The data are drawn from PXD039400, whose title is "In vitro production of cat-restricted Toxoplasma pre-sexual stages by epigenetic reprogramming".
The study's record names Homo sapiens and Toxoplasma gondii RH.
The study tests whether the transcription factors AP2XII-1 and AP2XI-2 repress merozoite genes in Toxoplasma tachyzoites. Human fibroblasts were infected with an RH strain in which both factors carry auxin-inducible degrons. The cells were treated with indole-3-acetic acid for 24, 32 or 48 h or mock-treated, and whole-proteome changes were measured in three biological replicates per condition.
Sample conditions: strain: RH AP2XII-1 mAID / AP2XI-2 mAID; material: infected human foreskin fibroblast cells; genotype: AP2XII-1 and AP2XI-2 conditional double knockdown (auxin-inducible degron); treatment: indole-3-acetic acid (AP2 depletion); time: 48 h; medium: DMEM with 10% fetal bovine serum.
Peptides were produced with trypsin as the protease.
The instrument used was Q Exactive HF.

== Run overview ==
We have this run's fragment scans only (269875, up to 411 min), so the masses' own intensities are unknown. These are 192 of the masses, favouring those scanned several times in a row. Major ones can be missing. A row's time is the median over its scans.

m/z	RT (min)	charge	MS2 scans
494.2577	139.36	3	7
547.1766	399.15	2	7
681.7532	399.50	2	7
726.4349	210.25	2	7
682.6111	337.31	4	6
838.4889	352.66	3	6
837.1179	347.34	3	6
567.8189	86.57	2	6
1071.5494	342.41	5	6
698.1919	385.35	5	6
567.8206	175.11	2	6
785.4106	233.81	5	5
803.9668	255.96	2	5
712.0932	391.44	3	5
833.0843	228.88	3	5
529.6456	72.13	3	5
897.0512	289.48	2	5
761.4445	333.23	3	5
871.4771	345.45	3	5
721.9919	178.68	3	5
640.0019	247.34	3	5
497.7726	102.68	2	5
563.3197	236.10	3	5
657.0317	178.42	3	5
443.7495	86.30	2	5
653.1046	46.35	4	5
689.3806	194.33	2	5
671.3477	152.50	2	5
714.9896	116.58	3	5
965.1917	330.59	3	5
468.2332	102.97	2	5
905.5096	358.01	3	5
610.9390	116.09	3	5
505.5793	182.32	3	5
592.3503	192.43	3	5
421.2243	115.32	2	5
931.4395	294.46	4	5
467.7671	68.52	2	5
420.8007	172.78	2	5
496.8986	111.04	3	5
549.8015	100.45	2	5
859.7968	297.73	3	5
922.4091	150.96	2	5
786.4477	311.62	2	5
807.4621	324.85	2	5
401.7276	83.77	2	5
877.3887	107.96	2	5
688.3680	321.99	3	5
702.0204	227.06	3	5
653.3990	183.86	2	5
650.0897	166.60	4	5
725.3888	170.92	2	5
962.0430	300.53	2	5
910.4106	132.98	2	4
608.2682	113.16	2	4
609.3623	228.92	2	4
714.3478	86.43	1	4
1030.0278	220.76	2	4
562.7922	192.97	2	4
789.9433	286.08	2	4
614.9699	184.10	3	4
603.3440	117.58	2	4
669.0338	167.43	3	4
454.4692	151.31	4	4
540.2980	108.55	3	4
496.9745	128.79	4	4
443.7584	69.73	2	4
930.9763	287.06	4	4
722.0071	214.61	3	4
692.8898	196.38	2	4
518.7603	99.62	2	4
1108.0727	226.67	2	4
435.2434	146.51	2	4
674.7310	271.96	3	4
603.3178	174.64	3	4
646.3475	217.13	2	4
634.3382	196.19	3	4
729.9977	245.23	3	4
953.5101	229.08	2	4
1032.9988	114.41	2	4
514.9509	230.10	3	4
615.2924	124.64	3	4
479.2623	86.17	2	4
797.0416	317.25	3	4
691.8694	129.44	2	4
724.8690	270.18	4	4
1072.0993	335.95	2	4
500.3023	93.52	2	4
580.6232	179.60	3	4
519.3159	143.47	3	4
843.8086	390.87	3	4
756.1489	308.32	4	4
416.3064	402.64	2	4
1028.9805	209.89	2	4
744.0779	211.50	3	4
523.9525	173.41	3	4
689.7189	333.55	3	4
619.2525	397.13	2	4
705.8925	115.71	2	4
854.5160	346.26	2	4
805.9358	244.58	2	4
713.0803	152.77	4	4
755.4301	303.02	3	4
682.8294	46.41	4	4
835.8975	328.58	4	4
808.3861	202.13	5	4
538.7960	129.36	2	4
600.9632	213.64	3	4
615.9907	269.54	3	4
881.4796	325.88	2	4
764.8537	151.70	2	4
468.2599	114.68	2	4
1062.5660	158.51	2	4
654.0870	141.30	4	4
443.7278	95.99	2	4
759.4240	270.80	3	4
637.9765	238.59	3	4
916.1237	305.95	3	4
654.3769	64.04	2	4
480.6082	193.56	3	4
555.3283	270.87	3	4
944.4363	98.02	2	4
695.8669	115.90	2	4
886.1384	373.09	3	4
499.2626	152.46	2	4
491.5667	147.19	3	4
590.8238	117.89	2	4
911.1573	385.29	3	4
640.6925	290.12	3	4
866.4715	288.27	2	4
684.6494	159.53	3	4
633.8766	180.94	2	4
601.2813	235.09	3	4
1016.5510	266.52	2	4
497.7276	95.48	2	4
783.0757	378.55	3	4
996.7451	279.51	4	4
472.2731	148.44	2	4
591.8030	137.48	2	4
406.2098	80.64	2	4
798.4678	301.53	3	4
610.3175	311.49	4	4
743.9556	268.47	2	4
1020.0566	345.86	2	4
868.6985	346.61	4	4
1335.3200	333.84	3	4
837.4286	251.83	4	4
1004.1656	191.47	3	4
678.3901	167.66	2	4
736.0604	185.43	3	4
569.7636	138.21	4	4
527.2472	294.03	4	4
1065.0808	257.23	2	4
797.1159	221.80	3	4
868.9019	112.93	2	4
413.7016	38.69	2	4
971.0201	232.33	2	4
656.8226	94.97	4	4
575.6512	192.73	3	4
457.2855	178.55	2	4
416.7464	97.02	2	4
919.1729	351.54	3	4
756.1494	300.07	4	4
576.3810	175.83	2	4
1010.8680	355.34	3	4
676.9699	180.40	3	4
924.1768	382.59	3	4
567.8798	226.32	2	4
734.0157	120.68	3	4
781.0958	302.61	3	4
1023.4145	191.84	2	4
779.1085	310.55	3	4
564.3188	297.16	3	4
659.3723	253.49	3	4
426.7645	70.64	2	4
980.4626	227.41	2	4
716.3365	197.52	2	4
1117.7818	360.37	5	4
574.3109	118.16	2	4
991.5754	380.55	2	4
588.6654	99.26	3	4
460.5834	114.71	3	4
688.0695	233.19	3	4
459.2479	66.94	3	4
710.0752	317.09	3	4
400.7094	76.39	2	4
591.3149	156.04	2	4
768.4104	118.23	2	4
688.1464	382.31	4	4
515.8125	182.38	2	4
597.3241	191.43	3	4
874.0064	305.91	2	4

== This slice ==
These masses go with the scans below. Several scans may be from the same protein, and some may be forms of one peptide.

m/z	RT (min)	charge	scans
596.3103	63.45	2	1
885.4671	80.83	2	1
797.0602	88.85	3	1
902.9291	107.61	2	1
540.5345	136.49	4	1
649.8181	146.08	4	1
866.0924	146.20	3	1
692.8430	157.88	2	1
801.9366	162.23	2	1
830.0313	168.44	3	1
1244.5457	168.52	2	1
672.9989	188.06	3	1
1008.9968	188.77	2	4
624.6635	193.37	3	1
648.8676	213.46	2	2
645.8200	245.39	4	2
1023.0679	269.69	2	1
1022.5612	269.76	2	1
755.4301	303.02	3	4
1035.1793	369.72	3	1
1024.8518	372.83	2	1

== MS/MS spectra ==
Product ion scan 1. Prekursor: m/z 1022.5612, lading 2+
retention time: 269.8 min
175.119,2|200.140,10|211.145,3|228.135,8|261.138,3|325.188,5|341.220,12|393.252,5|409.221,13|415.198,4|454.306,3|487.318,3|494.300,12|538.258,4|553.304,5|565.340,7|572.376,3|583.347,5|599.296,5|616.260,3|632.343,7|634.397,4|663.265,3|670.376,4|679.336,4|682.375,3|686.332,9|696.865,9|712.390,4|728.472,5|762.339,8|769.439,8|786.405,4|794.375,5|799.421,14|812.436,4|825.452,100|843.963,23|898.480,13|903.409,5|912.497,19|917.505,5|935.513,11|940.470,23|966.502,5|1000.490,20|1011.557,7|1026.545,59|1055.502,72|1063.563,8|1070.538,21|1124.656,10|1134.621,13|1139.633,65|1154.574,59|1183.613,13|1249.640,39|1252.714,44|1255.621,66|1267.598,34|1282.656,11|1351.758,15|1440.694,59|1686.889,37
Identified fragments: {"487.32": "y4", "634.40": "y5", "935.51": "y8", "1063.56": "y9", "1134.62": "y10", "1249.64": "y11", "1686.89": "y15", "843.96": "y15^2", "917.51": "y16^2", "211.15": "b2"}
Top candidate: LPFPVQLDAQATEFVQIK (probable)
Protein: Peptidase M16 inactive domain-containing protein (TGRH88_040030, A0A7J6JYV5, Toxoplasma gondii)
Further peaks fit a co-eluting peptide: NIILEEGKEILVGDVGQTVDDPYATFVK/3 at m/z 1021.54, with b2 228.14, b3 341.22, y3 393.25, b4 454.31, y4 494.30, b5 583.35, b6 712.39, y7 825.45, b9 1026.55, y9 1055.50, b10 1139.63, y10 1154.57, b11 1252.71, y11 1255.62, y13 1440.69

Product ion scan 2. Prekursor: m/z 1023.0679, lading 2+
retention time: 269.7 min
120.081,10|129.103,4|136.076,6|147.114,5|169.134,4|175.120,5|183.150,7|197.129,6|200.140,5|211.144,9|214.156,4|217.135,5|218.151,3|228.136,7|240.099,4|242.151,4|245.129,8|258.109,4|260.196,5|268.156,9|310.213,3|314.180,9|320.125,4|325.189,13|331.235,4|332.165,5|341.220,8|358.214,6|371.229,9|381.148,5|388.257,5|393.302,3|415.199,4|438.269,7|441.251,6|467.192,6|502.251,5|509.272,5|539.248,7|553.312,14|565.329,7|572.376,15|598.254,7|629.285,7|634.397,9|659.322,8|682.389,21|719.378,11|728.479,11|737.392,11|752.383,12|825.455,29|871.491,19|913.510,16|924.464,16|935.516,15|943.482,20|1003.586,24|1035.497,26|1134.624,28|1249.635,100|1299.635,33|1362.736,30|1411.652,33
Identified fragments: {"147.11": "y1", "260.20": "y2", "388.26": "y3", "634.40": "y5", "935.52": "y8", "1134.62": "y10", "1249.64": "y11", "1362.74": "y12", "211.14": "b2", "358.21": "b3", "682.39": "b6", "129.10": "y1-H2O", "371.23": "y3-NH3", "737.39": "y13-NH3^2", "183.15": "a2", "325.19": "PVQ internal", "341.22": "VQL internal", "438.27": "PVQL internal", "441.25": "PFPV internal", "120.08": "imm(F)"}
Top candidate: LPFPVQLDAQATEFVQIK isolated at M+1 (confident)
Protein: Peptidase M16 inactive domain-containing protein (TGRH88_040030, A0A7J6JYV5, Toxoplasma gondii)

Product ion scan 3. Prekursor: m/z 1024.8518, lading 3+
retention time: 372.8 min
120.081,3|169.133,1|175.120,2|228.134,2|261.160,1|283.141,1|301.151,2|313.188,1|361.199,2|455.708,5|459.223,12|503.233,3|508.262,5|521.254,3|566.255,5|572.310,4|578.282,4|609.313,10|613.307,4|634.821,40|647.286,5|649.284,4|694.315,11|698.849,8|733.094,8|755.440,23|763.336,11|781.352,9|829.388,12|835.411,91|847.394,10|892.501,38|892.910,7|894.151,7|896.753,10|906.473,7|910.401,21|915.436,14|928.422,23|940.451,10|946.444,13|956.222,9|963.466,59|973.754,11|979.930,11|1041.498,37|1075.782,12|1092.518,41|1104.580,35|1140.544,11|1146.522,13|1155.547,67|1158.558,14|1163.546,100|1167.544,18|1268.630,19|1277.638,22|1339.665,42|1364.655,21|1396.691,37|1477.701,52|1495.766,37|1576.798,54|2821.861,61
Identified fragments: {"175.12": "y1", "361.20": "y2", "508.26": "y3", "609.31": "y4", "835.41": "y6", "963.47": "y7", "1092.52": "y8", "1163.55": "y9", "1477.70": "y12", "1576.80": "y13", "566.26": "b5", "694.32": "b6", "781.35": "b7", "928.42": "b8", "1041.50": "b9", "521.25": "b9^2", "1155.55": "b10", "578.28": "b10^2", "1268.63": "b11", "634.82": "b11^2", "1339.67": "b12", "1396.69": "b13", "698.85": "b13^2", "1495.77": "b14", "946.44": "y7-NH3", "1146.52": "y9-NH3", "763.34": "b7-H2O", "910.40": "b8-H2O", "455.71": "b8-H2O^2", "228.13": "LN internal", "261.16": "FL internal", "283.14": "VNS-H2O internal", "301.15": "VNS internal", "313.19": "VVN internal", "120.08": "imm(F)"}
Top candidate: HAEDLQSFLNLAGVVNSLAEQPETFWR isolated at M+1 (confident)
Protein: Peptidase M16 inactive domain-containing protein (TGRH88_040030, A0A7J6JYV5, Toxoplasma gondii)

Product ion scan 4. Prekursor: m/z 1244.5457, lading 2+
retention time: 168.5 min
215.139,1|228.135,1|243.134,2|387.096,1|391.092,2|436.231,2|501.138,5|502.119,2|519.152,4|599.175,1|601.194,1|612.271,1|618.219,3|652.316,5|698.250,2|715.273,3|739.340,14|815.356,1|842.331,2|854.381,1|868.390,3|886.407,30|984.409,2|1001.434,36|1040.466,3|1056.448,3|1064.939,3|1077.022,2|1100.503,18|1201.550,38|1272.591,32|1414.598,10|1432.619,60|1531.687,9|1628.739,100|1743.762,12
Identified fragments: {"436.23": "y3", "739.34": "y6", "886.41": "y7", "1001.43": "y8", "1100.50": "y9", "1201.55": "y10", "1272.59": "y11", "1432.62": "y12", "1531.69": "y13", "1628.74": "y14", "1743.76": "y15", "243.13": "b2", "868.39": "y7-H2O", "984.41": "y8-NH3", "1414.60": "y12-H2O", "1064.94": "y18-H2O^2", "842.33": "b7-H2O", "215.14": "a2", "228.14": "VQ internal", "391.09": "C[Carbamidomethyl]DD internal", "519.15": "QC[Carbamidomethyl]DD internal"}
Top candidate: ELVQC[Carbamidomethyl]DDPVC[Carbamidomethyl]ATVDFSSENFR (confident)
Protein: Peptidase M16 inactive domain-containing protein (TGRH88_040030, A0A7J6JYV5, Toxoplasma gondii)

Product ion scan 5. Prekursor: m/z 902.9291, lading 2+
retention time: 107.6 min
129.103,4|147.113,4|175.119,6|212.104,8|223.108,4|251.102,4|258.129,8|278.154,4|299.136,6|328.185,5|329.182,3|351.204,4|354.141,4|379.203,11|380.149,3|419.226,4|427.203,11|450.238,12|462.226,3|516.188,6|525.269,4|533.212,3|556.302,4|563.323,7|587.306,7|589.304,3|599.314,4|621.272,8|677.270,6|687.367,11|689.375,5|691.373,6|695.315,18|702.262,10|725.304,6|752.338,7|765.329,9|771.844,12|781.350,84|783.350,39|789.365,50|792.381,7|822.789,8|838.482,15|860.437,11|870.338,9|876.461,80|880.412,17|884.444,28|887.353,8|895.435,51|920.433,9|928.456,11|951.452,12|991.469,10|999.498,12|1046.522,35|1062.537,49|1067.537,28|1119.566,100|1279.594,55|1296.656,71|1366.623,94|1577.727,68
Identified fragments: {"147.11": "y1", "278.15": "y2", "379.20": "y3", "450.24": "y4", "563.32": "y5", "691.37": "y6", "876.46": "y8", "1062.54": "y9", "1119.57": "y10", "1279.59": "y11", "1366.62": "y12", "1577.73": "y14", "789.37": "y14^2", "129.10": "y1-H2O", "725.30": "b8-H2O", "212.10": "PN internal", "299.14": "PNS internal", "516.19": "PNSC[Carbamidomethyl]G internal"}
Top candidate: GAVPNSC[Carbamidomethyl]GWGQQLATMK (confident)
Protein: Peptidase M16 inactive domain-containing protein (TGRH88_040030, A0A7J6JYV5, Toxoplasma gondii)

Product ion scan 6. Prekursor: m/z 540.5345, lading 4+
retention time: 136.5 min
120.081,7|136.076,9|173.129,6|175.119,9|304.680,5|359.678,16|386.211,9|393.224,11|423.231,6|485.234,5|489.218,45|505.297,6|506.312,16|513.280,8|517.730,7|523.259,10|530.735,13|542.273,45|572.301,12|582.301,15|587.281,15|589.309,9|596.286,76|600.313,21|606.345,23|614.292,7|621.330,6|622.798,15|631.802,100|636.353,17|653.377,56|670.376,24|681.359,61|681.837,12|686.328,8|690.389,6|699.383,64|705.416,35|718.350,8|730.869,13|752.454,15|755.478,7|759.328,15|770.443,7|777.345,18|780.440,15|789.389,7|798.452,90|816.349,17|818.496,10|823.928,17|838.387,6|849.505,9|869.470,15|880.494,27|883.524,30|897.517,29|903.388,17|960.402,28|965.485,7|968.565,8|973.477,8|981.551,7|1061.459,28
Identified fragments: {"175.12": "y1", "589.31": "y4", "718.35": "y5", "359.68": "y5^2", "489.22": "y8^2", "596.29": "y10^2", "631.80": "y11^2", "730.87": "y13^2", "823.93": "y15^2", "513.28": "b4", "600.31": "b5", "699.38": "b6", "798.45": "b7", "897.52": "b8", "968.57": "b9", "816.35": "y6-NH3", "903.39": "y7-NH3", "960.40": "y8-NH3", "1061.46": "y9-NH3", "530.74": "y9-H2O^2", "587.28": "y10-H2O^2", "622.80": "y11-H2O^2", "582.30": "b5-H2O", "780.44": "b7-H2O", "136.08": "imm(Y)"}
Top candidate: VYLHSVVVALTGSDEERER (confident)
Protein: Peptidase M16 inactive domain-containing protein (TGRH88_040030, A0A7J6JYV5, Toxoplasma gondii)

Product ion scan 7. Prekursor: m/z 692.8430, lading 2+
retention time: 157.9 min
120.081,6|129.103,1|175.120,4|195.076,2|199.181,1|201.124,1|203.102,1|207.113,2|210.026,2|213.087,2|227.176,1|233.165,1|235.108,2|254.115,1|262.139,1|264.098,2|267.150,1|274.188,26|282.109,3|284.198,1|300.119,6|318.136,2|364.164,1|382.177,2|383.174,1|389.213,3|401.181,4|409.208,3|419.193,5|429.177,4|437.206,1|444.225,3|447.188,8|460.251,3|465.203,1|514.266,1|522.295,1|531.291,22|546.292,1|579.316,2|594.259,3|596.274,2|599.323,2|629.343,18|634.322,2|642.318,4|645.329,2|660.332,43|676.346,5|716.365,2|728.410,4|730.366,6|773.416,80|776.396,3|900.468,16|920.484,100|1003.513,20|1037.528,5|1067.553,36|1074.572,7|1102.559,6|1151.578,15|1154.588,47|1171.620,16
Identified fragments: {"175.12": "y1", "274.19": "y2", "389.21": "y3", "460.25": "y4", "531.29": "y5", "660.33": "y6", "773.42": "y7", "920.48": "y8", "1067.55": "y9", "1154.59": "y10", "465.20": "b4", "514.27": "y5-NH3", "642.32": "y6-H2O", "213.09": "b2-H2O", "300.12": "b3-H2O", "447.19": "b4-H2O", "594.26": "b5-H2O", "203.10": "a2", "437.21": "a4", "207.11": "SF-CO internal", "235.11": "SF internal", "364.16": "SFF-H2O internal", "382.18": "SFF internal", "120.08": "imm(F)"}
Top candidate: ETSFFLEAADVR (confident)
Protein: Peptidase M16 inactive domain-containing protein (TGRH88_040030, A0A7J6JYV5, Toxoplasma gondii)

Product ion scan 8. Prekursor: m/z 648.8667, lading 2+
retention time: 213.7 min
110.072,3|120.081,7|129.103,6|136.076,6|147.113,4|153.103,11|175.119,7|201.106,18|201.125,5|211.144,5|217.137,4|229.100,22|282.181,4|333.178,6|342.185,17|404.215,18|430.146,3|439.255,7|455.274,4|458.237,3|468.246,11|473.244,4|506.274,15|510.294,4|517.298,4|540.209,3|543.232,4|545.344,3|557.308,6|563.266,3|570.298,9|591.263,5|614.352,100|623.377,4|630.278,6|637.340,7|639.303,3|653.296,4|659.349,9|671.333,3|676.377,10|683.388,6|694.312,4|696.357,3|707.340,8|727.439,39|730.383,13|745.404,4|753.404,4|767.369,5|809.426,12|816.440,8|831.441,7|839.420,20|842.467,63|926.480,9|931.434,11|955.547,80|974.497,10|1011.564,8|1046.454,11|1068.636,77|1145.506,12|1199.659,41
Identified fragments: {"147.11": "y1", "333.18": "y3", "404.22": "y4", "517.30": "y5", "614.35": "y6", "727.44": "y7", "842.47": "y8", "955.55": "y9", "1068.64": "y10", "1199.66": "y11", "229.10": "b2", "342.19": "b3", "455.27": "b4", "570.30": "b5", "683.39": "b6", "129.10": "y1-H2O", "201.11": "a2", "211.14": "LP internal", "282.18": "PLA internal", "439.26": "LDLP internal", "468.25": "PLAGE internal", "473.24": "MLLD internal"}
Top candidate: PMLLDLPLAGEK (confident)
Protein: Peptidase M16 inactive domain-containing protein (TGRH88_040030, A0A7J6JYV5, Toxoplasma gondii)

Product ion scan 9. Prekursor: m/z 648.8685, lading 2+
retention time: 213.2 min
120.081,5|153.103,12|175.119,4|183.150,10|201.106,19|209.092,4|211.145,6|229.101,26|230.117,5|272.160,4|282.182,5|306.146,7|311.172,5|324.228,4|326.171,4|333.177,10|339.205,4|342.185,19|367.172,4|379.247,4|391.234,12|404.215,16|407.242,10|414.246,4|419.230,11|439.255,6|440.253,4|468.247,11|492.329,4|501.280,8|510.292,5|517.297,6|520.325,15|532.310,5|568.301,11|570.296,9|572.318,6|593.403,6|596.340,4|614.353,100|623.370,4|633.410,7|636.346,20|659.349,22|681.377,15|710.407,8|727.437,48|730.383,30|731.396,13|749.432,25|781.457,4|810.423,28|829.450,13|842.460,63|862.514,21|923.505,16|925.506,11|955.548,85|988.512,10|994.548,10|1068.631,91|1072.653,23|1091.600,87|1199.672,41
Same precursor as scan 8. The peaks in common include scan 8's y4, y5, y6, y7, y8, y9, y10 and y11.
Identified fragments: {"333.18": "y3", "404.22": "y4", "517.30": "y5", "614.35": "y6", "727.44": "y7", "842.46": "y8", "955.55": "y9", "1068.63": "y10", "1199.67": "y11", "229.10": "b2", "342.19": "b3", "570.30": "b5", "596.34": "y6-H2O", "710.41": "y7-NH3", "201.11": "a2", "183.15": "LP-CO internal", "211.15": "LP internal", "282.18": "PLA internal", "324.23": "LPL internal", "326.17": "DLP internal", "339.21": "PLAG internal", "439.26": "LDLP internal", "468.25": "PLAGE internal"}
Top candidate: PMLLDLPLAGEK (confident)
Protein: Peptidase M16 inactive domain-containing protein (TGRH88_040030, A0A7J6JYV5, Toxoplasma gondii)

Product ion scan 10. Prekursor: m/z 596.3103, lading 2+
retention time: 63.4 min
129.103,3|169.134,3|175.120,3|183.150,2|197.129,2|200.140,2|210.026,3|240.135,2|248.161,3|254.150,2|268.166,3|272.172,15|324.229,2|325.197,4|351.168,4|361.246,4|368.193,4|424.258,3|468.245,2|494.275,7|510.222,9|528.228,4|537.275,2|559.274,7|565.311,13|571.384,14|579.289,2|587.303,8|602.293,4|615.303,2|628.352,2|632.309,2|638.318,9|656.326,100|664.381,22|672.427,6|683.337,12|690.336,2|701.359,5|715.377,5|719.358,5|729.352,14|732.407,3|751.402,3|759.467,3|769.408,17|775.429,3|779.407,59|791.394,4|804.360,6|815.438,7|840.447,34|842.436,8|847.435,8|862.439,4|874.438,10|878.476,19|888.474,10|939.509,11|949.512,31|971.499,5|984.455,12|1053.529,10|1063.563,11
Identified fragments: {"175.12": "y1", "494.28": "y4", "565.31": "y5", "664.38": "y6", "779.41": "y7", "878.48": "y8", "949.51": "y9", "1063.56": "y10", "587.30": "precursor-H2O^2"}
Top candidate: QNAVDVAGYVR (confident)
Protein: Peptidase M16 inactive domain-containing protein (TGRH88_040030, A0A7J6JYV5, Toxoplasma gondii)
Further peaks fit a co-eluting peptide: VGPVALPPDAEK/2 at m/z 596.83, with b3 254.15, b5 424.26, y5 559.27, y6 656.33, y7 769.41, y8 840.45

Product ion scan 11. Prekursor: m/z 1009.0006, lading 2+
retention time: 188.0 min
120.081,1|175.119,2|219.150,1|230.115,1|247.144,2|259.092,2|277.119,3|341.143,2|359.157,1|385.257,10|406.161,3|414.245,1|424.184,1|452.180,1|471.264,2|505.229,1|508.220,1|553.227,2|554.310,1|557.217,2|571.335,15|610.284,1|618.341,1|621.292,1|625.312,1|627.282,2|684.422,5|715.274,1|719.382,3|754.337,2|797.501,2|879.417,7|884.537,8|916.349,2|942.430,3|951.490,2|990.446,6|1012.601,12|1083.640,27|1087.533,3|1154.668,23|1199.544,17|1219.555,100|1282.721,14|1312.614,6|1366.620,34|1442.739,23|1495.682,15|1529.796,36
Identified fragments: {"175.12": "y1", "385.26": "y3", "571.34": "y4", "684.42": "y5", "797.50": "y6", "884.54": "y7", "1012.60": "y8", "1083.64": "y9", "1154.67": "y10", "1282.72": "y11", "1442.74": "y12", "1529.80": "y13", "259.09": "b2", "554.31": "y4-NH3", "557.22": "b5-H2O", "916.35": "b8-H2O", "230.12": "TQ internal", "341.14": "ETQ-H2O internal", "359.16": "ETQ internal"}
Top candidate: EETQSC[Carbamidomethyl]QAAQSLIWPLR (confident)
Protein: Peptidase M16 inactive domain-containing protein (TGRH88_040030, A0A7J6JYV5, Toxoplasma gondii)

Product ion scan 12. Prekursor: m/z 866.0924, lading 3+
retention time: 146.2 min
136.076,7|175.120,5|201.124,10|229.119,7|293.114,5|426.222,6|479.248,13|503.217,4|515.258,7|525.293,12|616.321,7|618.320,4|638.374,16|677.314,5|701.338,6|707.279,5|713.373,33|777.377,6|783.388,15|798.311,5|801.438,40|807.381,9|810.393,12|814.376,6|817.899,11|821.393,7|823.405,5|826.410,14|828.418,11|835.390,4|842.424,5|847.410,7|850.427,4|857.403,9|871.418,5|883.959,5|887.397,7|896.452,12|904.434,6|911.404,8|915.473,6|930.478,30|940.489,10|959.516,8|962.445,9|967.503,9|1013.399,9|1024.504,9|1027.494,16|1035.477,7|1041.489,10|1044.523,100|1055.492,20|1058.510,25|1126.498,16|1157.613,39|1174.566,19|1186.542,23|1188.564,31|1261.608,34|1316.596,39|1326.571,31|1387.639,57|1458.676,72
Identified fragments: {"175.12": "y1", "426.22": "y3", "525.29": "y4", "638.37": "y5", "801.44": "y6", "930.48": "y7", "1044.52": "y8", "1157.61": "y9", "1126.50": "b10", "1326.57": "b12", "1027.49": "y8-NH3", "136.08": "imm(Y)"}
Top candidate: ALETNPHDTM[Oxidation]AELLNEYIVNHR (probable)
Protein: Peptidase M16 inactive domain-containing protein (TGRH88_040030, A0A7J6JYV5, Toxoplasma gondii)

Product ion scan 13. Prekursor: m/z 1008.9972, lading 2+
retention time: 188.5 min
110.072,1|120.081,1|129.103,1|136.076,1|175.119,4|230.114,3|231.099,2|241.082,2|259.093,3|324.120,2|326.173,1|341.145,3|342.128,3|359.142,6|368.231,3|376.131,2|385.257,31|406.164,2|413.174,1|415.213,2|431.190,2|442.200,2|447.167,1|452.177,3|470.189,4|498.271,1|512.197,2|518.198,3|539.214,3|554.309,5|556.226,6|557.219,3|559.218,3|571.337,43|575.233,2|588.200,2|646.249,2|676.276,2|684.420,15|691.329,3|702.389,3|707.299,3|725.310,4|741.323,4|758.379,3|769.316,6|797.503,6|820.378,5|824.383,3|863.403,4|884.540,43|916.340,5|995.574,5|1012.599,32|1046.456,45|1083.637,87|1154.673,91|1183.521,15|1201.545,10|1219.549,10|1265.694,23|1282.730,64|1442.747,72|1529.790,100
Same precursor as scan 11. Recurring here: scan 11's y6, y7, y8, y9, y10, y11, y12 and y13.
Identified fragments: {"175.12": "y1", "385.26": "y3", "571.34": "y4", "684.42": "y5", "797.50": "y6", "884.54": "y7", "1012.60": "y8", "1083.64": "y9", "1154.67": "y10", "1282.73": "y11", "1442.75": "y12", "1529.79": "y13", "259.09": "b2", "575.23": "b5", "368.23": "y3-NH3", "554.31": "y4-NH3", "995.57": "y8-NH3", "1265.69": "y11-NH3", "241.08": "b2-H2O", "342.13": "b3-H2O", "470.19": "b4-H2O", "557.22": "b5-H2O", "916.34": "b8-H2O", "231.10": "a2", "230.11": "TQ internal", "376.13": "QSC[Carbamidomethyl] internal", "447.17": "SC[Carbamidomethyl]QA internal"}
Top candidate: EETQSC[Carbamidomethyl]QAAQSLIWPLR (confident)
Protein: Peptidase M16 inactive domain-containing protein (TGRH88_040030, A0A7J6JYV5, Toxoplasma gondii)

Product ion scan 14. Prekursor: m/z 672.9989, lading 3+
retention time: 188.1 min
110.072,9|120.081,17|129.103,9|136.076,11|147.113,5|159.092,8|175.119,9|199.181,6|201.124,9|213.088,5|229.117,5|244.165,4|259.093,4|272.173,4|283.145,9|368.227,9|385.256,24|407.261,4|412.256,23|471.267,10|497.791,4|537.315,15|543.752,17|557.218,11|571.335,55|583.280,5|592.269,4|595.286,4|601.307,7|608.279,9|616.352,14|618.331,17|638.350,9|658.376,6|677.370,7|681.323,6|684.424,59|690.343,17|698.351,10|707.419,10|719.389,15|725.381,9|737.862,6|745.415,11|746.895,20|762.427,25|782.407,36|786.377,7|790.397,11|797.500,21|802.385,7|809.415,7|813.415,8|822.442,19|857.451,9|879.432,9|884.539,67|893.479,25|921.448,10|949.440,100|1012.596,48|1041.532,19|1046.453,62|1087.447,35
Same neutral mass as scan 13, in a different charge state and at about the same time. Shared peaks include scan 13's b2, y1, y3, y4, y5, y6, y7 and y8.
Identified fragments: {"175.12": "y1", "385.26": "y3", "571.34": "y4", "684.42": "y5", "797.50": "y6", "884.54": "y7", "1012.60": "y8", "259.09": "b2", "368.23": "y3-NH3", "497.79": "y8-H2O^2", "557.22": "b5-H2O", "159.09": "imm(W)"}
Top candidate: EETQSC[Carbamidomethyl]QAAQSLIWPLR (confident)
Protein: Peptidase M16 inactive domain-containing protein (TGRH88_040030, A0A7J6JYV5, Toxoplasma gondii)

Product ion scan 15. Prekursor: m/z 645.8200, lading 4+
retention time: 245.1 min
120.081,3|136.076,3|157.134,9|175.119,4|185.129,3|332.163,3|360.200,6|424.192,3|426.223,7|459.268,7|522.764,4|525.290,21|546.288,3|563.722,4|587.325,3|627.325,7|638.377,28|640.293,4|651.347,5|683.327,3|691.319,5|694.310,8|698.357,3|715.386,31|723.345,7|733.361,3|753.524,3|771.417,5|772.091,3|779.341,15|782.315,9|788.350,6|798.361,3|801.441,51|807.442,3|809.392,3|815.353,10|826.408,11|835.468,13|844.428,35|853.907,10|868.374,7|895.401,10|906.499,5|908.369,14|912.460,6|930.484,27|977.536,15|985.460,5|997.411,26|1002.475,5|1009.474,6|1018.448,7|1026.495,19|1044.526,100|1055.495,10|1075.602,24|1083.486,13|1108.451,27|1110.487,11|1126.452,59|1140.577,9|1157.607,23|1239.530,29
Against scan 12, this peptide measures about 16.00 Da lighter. Recurring here: that scan's y1, y3, y4, y5, y6, y7, y8 and y9. Moved by the same mass: that scan's b10 to 1110.49.
Identified fragments: {"175.12": "y1", "426.22": "y3", "525.29": "y4", "638.38": "y5", "801.44": "y6", "930.48": "y7", "1044.53": "y8", "522.76": "y8^2", "1157.61": "y9", "1026.50": "y17^2", "185.13": "b2", "1110.49": "b10", "912.46": "y7-H2O", "1140.58": "y9-NH3", "157.13": "a2", "136.08": "imm(Y)"}
Top candidate: ALETNPHDTMAELLNEYIVNHR (confident)
Protein: Peptidase M16 inactive domain-containing protein (TGRH88_040030, A0A7J6JYV5, Toxoplasma gondii)

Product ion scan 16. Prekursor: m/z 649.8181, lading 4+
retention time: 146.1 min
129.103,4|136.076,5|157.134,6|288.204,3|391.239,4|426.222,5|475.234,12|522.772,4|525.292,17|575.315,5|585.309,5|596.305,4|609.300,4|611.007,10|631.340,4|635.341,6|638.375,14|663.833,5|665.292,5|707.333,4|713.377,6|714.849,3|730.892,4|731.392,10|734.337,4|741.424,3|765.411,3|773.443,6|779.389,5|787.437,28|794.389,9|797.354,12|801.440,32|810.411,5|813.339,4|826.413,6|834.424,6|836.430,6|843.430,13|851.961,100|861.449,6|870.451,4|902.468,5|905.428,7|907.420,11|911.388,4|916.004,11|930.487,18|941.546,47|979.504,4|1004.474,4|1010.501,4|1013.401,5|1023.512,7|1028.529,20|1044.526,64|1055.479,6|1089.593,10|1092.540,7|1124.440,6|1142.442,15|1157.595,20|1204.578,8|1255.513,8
Same neutral mass as scan 12, at another charge and at about the same time. Recurring here: that scan's y3, y4, y5, y6, y7 and y8.
Identified fragments: {"426.22": "y3", "525.29": "y4", "638.38": "y5", "801.44": "y6", "930.49": "y7", "1044.53": "y8", "522.77": "y8^2", "157.13": "a2", "136.08": "imm(Y)"}
Top candidate: ALETNPHDTM[Oxidation]AELLNEYIVNHR (probable)
Protein: Peptidase M16 inactive domain-containing protein (TGRH88_040030, A0A7J6JYV5, Toxoplasma gondii)

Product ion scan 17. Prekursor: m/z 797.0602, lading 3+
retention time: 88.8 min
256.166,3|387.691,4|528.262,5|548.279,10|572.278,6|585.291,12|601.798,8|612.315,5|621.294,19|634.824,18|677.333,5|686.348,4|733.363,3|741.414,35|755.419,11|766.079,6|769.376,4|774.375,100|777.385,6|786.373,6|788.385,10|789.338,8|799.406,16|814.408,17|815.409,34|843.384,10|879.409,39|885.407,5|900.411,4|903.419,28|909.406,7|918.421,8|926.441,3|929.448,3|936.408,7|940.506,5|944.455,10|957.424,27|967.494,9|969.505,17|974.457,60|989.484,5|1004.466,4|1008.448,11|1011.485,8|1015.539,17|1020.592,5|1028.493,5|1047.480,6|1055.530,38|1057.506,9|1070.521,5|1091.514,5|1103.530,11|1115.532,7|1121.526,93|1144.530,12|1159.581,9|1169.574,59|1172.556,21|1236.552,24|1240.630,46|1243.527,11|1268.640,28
Identified fragments: {"548.28": "y5", "774.38": "y7", "387.69": "y7^2", "903.42": "y8", "974.46": "y9", "1121.53": "y10", "940.51": "b9", "1055.53": "b10", "1169.57": "b11", "585.29": "b11^2", "1268.64": "b12", "634.82": "b12^2", "885.41": "y8-H2O", "957.42": "y9-NH3", "601.80": "y11-H2O^2", "1070.52": "b20-H2O^2"}
Top candidate: VLGVRPSAC[Carbamidomethyl]DNVFAEPETQSGR (probable)
Protein: Peptidase M16 inactive domain-containing protein (TGRH88_040030, A0A7J6JYV5, Toxoplasma gondii)

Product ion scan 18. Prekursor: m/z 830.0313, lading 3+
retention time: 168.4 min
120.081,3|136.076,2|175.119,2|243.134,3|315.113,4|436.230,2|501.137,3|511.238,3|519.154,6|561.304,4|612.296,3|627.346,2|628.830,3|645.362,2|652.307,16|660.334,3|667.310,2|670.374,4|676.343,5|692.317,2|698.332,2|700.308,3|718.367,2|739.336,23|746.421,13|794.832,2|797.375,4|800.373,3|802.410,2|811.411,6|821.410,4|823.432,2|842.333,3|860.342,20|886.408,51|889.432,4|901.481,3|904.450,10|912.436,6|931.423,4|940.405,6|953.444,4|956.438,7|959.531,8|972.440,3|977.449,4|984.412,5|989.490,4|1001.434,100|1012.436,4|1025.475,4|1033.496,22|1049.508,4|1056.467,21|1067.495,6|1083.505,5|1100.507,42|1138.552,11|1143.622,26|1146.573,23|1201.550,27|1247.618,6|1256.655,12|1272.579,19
The same neutral mass as scan 4, in a different charge state and at about the same time. The peaks in common include that scan's b2, y3, y6, y7, y8, y9, y10 and y11.
Identified fragments: {"175.12": "y1", "436.23": "y3", "652.31": "y5", "739.34": "y6", "886.41": "y7", "1001.43": "y8", "1100.51": "y9", "1201.55": "y10", "1272.58": "y11", "243.13": "b2", "860.34": "b7", "1056.47": "b9", "984.41": "y8-NH3", "842.33": "b7-H2O", "519.15": "QC[Carbamidomethyl]DD internal", "120.08": "imm(F)"}
Top candidate: ELVQC[Carbamidomethyl]DDPVC[Carbamidomethyl]ATVDFSSENFR (confident)
Protein: Peptidase M16 inactive domain-containing protein (TGRH88_040030, A0A7J6JYV5, Toxoplasma gondii)

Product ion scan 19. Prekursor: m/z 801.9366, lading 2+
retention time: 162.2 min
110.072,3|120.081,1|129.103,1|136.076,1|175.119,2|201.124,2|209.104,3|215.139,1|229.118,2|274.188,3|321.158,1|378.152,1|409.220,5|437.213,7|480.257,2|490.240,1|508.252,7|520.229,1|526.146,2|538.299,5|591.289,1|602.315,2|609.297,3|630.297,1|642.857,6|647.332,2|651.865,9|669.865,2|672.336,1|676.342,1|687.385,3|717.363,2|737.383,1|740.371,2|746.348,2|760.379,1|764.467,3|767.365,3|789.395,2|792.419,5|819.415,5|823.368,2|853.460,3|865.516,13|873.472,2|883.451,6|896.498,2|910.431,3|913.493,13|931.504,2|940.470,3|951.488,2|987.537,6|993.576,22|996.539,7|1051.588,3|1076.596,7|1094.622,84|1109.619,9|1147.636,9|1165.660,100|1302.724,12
Identified fragments: {"175.12": "y1", "538.30": "y4", "764.47": "y6", "865.52": "y7", "993.58": "y8", "1094.62": "y9", "1165.66": "y10", "1302.72": "y11", "651.87": "y11^2", "687.39": "y12^2", "229.12": "b2", "437.21": "b4", "508.25": "b5", "609.30": "b6", "951.49": "b9", "321.16": "y2-NH3", "642.86": "y11-H2O^2", "490.24": "b5-H2O", "591.29": "b6-H2O", "201.12": "a2", "409.22": "a4", "480.26": "a5", "209.10": "AH internal", "215.14": "TL internal", "110.07": "imm(H)", "136.08": "imm(Y)"}
Top candidate: DLAHATQTLITVYR isolated at M+1 (confident)
Protein: Peptidase M16 inactive domain-containing protein (TGRH88_040030, A0A7J6JYV5, Toxoplasma gondii)

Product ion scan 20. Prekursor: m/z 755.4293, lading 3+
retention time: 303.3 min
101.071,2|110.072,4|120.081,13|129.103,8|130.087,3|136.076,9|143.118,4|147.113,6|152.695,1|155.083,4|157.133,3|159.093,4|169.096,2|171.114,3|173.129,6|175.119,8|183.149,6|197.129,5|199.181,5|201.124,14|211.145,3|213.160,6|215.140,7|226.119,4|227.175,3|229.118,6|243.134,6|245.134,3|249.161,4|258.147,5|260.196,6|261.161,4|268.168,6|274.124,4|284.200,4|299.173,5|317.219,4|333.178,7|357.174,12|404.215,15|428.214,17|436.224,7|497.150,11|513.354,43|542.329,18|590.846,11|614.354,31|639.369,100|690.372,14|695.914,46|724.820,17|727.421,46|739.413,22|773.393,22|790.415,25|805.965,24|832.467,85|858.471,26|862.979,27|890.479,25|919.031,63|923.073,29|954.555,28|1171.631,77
Compared with scan 9, this peptide measures about 967.54 Da heavier. The peaks in common include that scan's y3, y4 and y6.
Identified fragments: {"147.11": "y1", "333.18": "y3", "404.22": "y4", "614.35": "y6", "919.03": "y17^2", "954.56": "y18^2", "229.12": "b2", "357.17": "b3", "428.21": "b4", "129.10": "y1-H2O", "130.09": "y1-NH3", "258.15": "y2-H2O", "201.12": "a2", "101.07": "imm(Q)"}
Top candidate: DLQALLAARPM[Oxidation]LLDLPLAGEK (probable)
Protein: Peptidase M16 inactive domain-containing protein (TGRH88_040030, A0A7J6JYV5, Toxoplasma gondii)

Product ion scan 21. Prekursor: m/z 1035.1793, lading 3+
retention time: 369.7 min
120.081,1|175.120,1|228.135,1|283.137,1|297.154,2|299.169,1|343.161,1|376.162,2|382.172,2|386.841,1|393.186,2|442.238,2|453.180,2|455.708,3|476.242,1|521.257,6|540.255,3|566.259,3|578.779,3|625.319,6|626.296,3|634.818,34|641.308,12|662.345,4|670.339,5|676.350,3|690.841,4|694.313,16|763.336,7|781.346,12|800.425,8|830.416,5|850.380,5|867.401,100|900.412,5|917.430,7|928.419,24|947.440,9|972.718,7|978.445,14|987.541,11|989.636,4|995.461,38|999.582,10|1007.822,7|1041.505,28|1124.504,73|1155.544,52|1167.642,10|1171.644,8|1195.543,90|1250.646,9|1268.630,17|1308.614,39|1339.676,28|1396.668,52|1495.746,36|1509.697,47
Identified fragments: {"175.12": "y1", "393.19": "y2", "540.26": "y3", "641.31": "y4", "867.40": "y6", "995.46": "y7", "1124.50": "y8", "1195.54": "y9", "1308.61": "y10", "1509.70": "y12", "453.18": "b4", "566.26": "b5", "694.31": "b6", "781.35": "b7", "928.42": "b8", "1041.51": "b9", "521.26": "b9^2", "1155.54": "b10", "1268.63": "b11", "634.82": "b11^2", "1339.68": "b12", "670.34": "b12^2", "1396.67": "b13", "1495.75": "b14", "376.16": "y2-NH3", "850.38": "y6-NH3", "978.45": "y7-NH3", "763.34": "b7-H2O", "382.17": "b7-H2O^2", "455.71": "b8-H2O^2", "626.30": "b11-NH3^2", "228.14": "LN internal", "120.08": "imm(F)"}
Top candidate: HAEDLQSFLNLAGVVNSLAEQPETFW[Dioxidation]R (probable)
Protein: Peptidase M16 inactive domain-containing protein (TGRH88_040030, A0A7J6JYV5, Toxoplasma gondii)

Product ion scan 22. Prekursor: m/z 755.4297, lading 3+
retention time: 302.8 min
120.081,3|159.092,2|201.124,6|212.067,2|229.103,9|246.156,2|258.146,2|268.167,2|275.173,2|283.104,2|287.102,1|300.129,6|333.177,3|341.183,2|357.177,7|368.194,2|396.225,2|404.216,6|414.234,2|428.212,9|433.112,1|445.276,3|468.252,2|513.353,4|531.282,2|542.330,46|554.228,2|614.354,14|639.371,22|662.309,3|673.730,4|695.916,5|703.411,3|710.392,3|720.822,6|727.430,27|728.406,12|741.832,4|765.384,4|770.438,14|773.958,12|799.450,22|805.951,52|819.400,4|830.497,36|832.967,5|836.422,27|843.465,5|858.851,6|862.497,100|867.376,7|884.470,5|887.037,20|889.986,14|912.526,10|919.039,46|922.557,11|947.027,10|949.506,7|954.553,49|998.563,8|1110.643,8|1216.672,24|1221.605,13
The same precursor as scan 20. Shared peaks include scan 20's b3, b4, y3, y4, y6, y17^2 and y18^2.
Identified fragments: {"333.18": "y3", "404.22": "y4", "614.35": "y6", "727.43": "y7", "770.44": "y14^2", "805.95": "y15^2", "862.50": "y16^2", "919.04": "y17^2", "954.55": "y18^2", "357.18": "b3", "428.21": "b4", "258.15": "y2-H2O", "830.50": "y16-CH4SO^2", "887.04": "y17-CH4SO^2", "922.56": "y18-CH4SO^2", "703.41": "b13-NH3^2", "201.12": "a2"}
Top candidate: DLQALLAARPM[Oxidation]LLDLPLAGEK (probable)
Protein: Peptidase M16 inactive domain-containing protein (TGRH88_040030, A0A7J6JYV5, Toxoplasma gondii)

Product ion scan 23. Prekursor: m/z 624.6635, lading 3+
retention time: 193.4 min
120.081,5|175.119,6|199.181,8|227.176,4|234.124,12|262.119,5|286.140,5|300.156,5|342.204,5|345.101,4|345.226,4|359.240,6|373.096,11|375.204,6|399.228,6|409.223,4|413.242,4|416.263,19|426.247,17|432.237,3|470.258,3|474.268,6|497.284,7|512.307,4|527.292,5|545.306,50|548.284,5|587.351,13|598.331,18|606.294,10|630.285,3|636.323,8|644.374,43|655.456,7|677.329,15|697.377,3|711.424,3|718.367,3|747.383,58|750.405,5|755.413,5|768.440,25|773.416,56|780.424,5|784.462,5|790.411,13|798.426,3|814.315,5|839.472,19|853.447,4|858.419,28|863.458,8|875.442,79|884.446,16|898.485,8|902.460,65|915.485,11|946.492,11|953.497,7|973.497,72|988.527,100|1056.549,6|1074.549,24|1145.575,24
Identified fragments: {"175.12": "y1", "345.23": "y3", "416.26": "y4", "545.31": "y5", "644.37": "y6", "773.42": "y7", "902.46": "y8", "973.50": "y9", "1074.55": "y10", "227.18": "b2", "342.20": "b3", "413.24": "b4", "512.31": "b5", "527.29": "y5-H2O", "755.41": "y7-H2O", "884.45": "y8-H2O", "636.32": "y12-H2O^2", "780.42": "b8-H2O", "953.50": "b10-NH3", "199.18": "a2", "286.14": "DAV internal", "300.16": "LDA internal", "399.23": "LDAV internal"}
Top candidate: LLDAVANTTAEEVEAVAR (confident)
Protein: Peptidase M16 inactive domain-containing protein (TGRH88_040030, A0A7J6JYV5, Toxoplasma gondii)

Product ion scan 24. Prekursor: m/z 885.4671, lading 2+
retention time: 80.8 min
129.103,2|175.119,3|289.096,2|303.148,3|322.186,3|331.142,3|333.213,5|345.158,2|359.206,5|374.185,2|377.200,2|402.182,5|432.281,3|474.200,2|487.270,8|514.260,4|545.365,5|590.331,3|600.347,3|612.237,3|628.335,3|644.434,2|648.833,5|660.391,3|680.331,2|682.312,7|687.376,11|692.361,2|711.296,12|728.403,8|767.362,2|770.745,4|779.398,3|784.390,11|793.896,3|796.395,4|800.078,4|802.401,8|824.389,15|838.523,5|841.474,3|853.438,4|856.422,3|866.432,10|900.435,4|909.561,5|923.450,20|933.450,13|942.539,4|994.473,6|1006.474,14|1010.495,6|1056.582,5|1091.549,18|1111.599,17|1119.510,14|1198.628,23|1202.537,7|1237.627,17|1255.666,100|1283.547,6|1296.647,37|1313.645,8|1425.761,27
Identified fragments: {"333.21": "y3", "432.28": "y4", "545.37": "y5", "644.43": "y6", "838.52": "y8", "909.56": "y9", "1111.60": "y11", "1198.63": "y12", "1255.67": "y13", "628.34": "y13^2", "1425.76": "y15", "345.16": "b3", "402.18": "b4", "129.10": "y1-H2O", "784.39": "y16-H2O^2", "374.19": "a4", "289.10": "AC[Carbamidomethyl]G internal", "331.14": "C[Carbamidomethyl]GI internal"}
Top candidate: IAC[Carbamidomethyl]GIGSSDAGHVLVSVK (confident)
Protein: Peptidase M16 inactive domain-containing protein (TGRH88_040030, A0A7J6JYV5, Toxoplasma gondii)

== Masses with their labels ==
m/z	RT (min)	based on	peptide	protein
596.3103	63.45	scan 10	QNAVDVAGYVR	Peptidase M16 inactive domain-containing protein (A0A7J6JYV5)
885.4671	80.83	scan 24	IAC[Carbamidomethyl]GIGSSDAGHVLVSVK	Peptidase M16 inactive domain-containing protein (A0A7J6JYV5)
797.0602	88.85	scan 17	VLGVRPSAC[Carbamidomethyl]DNVFAEPETQSGR	Peptidase M16 inactive domain-containing protein (A0A7J6JYV5)
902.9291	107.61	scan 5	GAVPNSC[Carbamidomethyl]GWGQQLATMK	Peptidase M16 inactive domain-containing protein (A0A7J6JYV5)
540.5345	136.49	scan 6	VYLHSVVVALTGSDEERER	Peptidase M16 inactive domain-containing protein (A0A7J6JYV5)
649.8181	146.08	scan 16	ALETNPHDTM[Oxidation]AELLNEYIVNHR	Peptidase M16 inactive domain-containing protein (A0A7J6JYV5)
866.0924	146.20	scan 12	ALETNPHDTM[Oxidation]AELLNEYIVNHR	Peptidase M16 inactive domain-containing protein (A0A7J6JYV5)
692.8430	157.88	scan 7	ETSFFLEAADVR	Peptidase M16 inactive domain-containing protein (A0A7J6JYV5)
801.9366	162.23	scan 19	DLAHATQTLITVYR isolated at M+1	Peptidase M16 inactive domain-containing protein (A0A7J6JYV5)
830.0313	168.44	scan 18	ELVQC[Carbamidomethyl]DDPVC[Carbamidomethyl]ATVDFSSENFR	Peptidase M16 inactive domain-containing protein (A0A7J6JYV5)
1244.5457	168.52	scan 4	ELVQC[Carbamidomethyl]DDPVC[Carbamidomethyl]ATVDFSSENFR	Peptidase M16 inactive domain-containing protein (A0A7J6JYV5)
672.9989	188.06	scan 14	EETQSC[Carbamidomethyl]QAAQSLIWPLR	Peptidase M16 inactive domain-containing protein (A0A7J6JYV5)
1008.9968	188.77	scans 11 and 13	EETQSC[Carbamidomethyl]QAAQSLIWPLR	Peptidase M16 inactive domain-containing protein (A0A7J6JYV5)
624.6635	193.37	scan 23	LLDAVANTTAEEVEAVAR	Peptidase M16 inactive domain-containing protein (A0A7J6JYV5)
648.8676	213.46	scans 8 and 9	PMLLDLPLAGEK	Peptidase M16 inactive domain-containing protein (A0A7J6JYV5)
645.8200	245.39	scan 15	ALETNPHDTMAELLNEYIVNHR	Peptidase M16 inactive domain-containing protein (A0A7J6JYV5)
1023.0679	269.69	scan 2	LPFPVQLDAQATEFVQIK isolated at M+1	Peptidase M16 inactive domain-containing protein (A0A7J6JYV5)
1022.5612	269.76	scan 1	LPFPVQLDAQATEFVQIK	Peptidase M16 inactive domain-containing protein (A0A7J6JYV5)
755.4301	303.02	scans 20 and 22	DLQALLAARPM[Oxidation]LLDLPLAGEK	Peptidase M16 inactive domain-containing protein (A0A7J6JYV5)
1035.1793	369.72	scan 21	HAEDLQSFLNLAGVVNSLAEQPETFW[Dioxidation]R	Peptidase M16 inactive domain-containing protein (A0A7J6JYV5)
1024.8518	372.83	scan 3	HAEDLQSFLNLAGVVNSLAEQPETFWR isolated at M+1	Peptidase M16 inactive domain-containing protein (A0A7J6JYV5)

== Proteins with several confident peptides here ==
- Scans 1, 2, 3, 4, 5, 6, 7, 8, 9, 10, 11, 12, 13, 14, 15, 16, 17, 18, 19, 20, 21, 22, 23 and 24: 15 peptides of Peptidase M16 inactive domain-containing protein (TGRH88_040030, A0A7J6JYV5, Toxoplasma gondii). These scans cover residues 414-446, 525-573, 717-734, 800-810, 917-933, 938-951, 980-1000, 1036-1057, 1067-1084, 1193-1209 and 1219-1255 of its 1353 residues.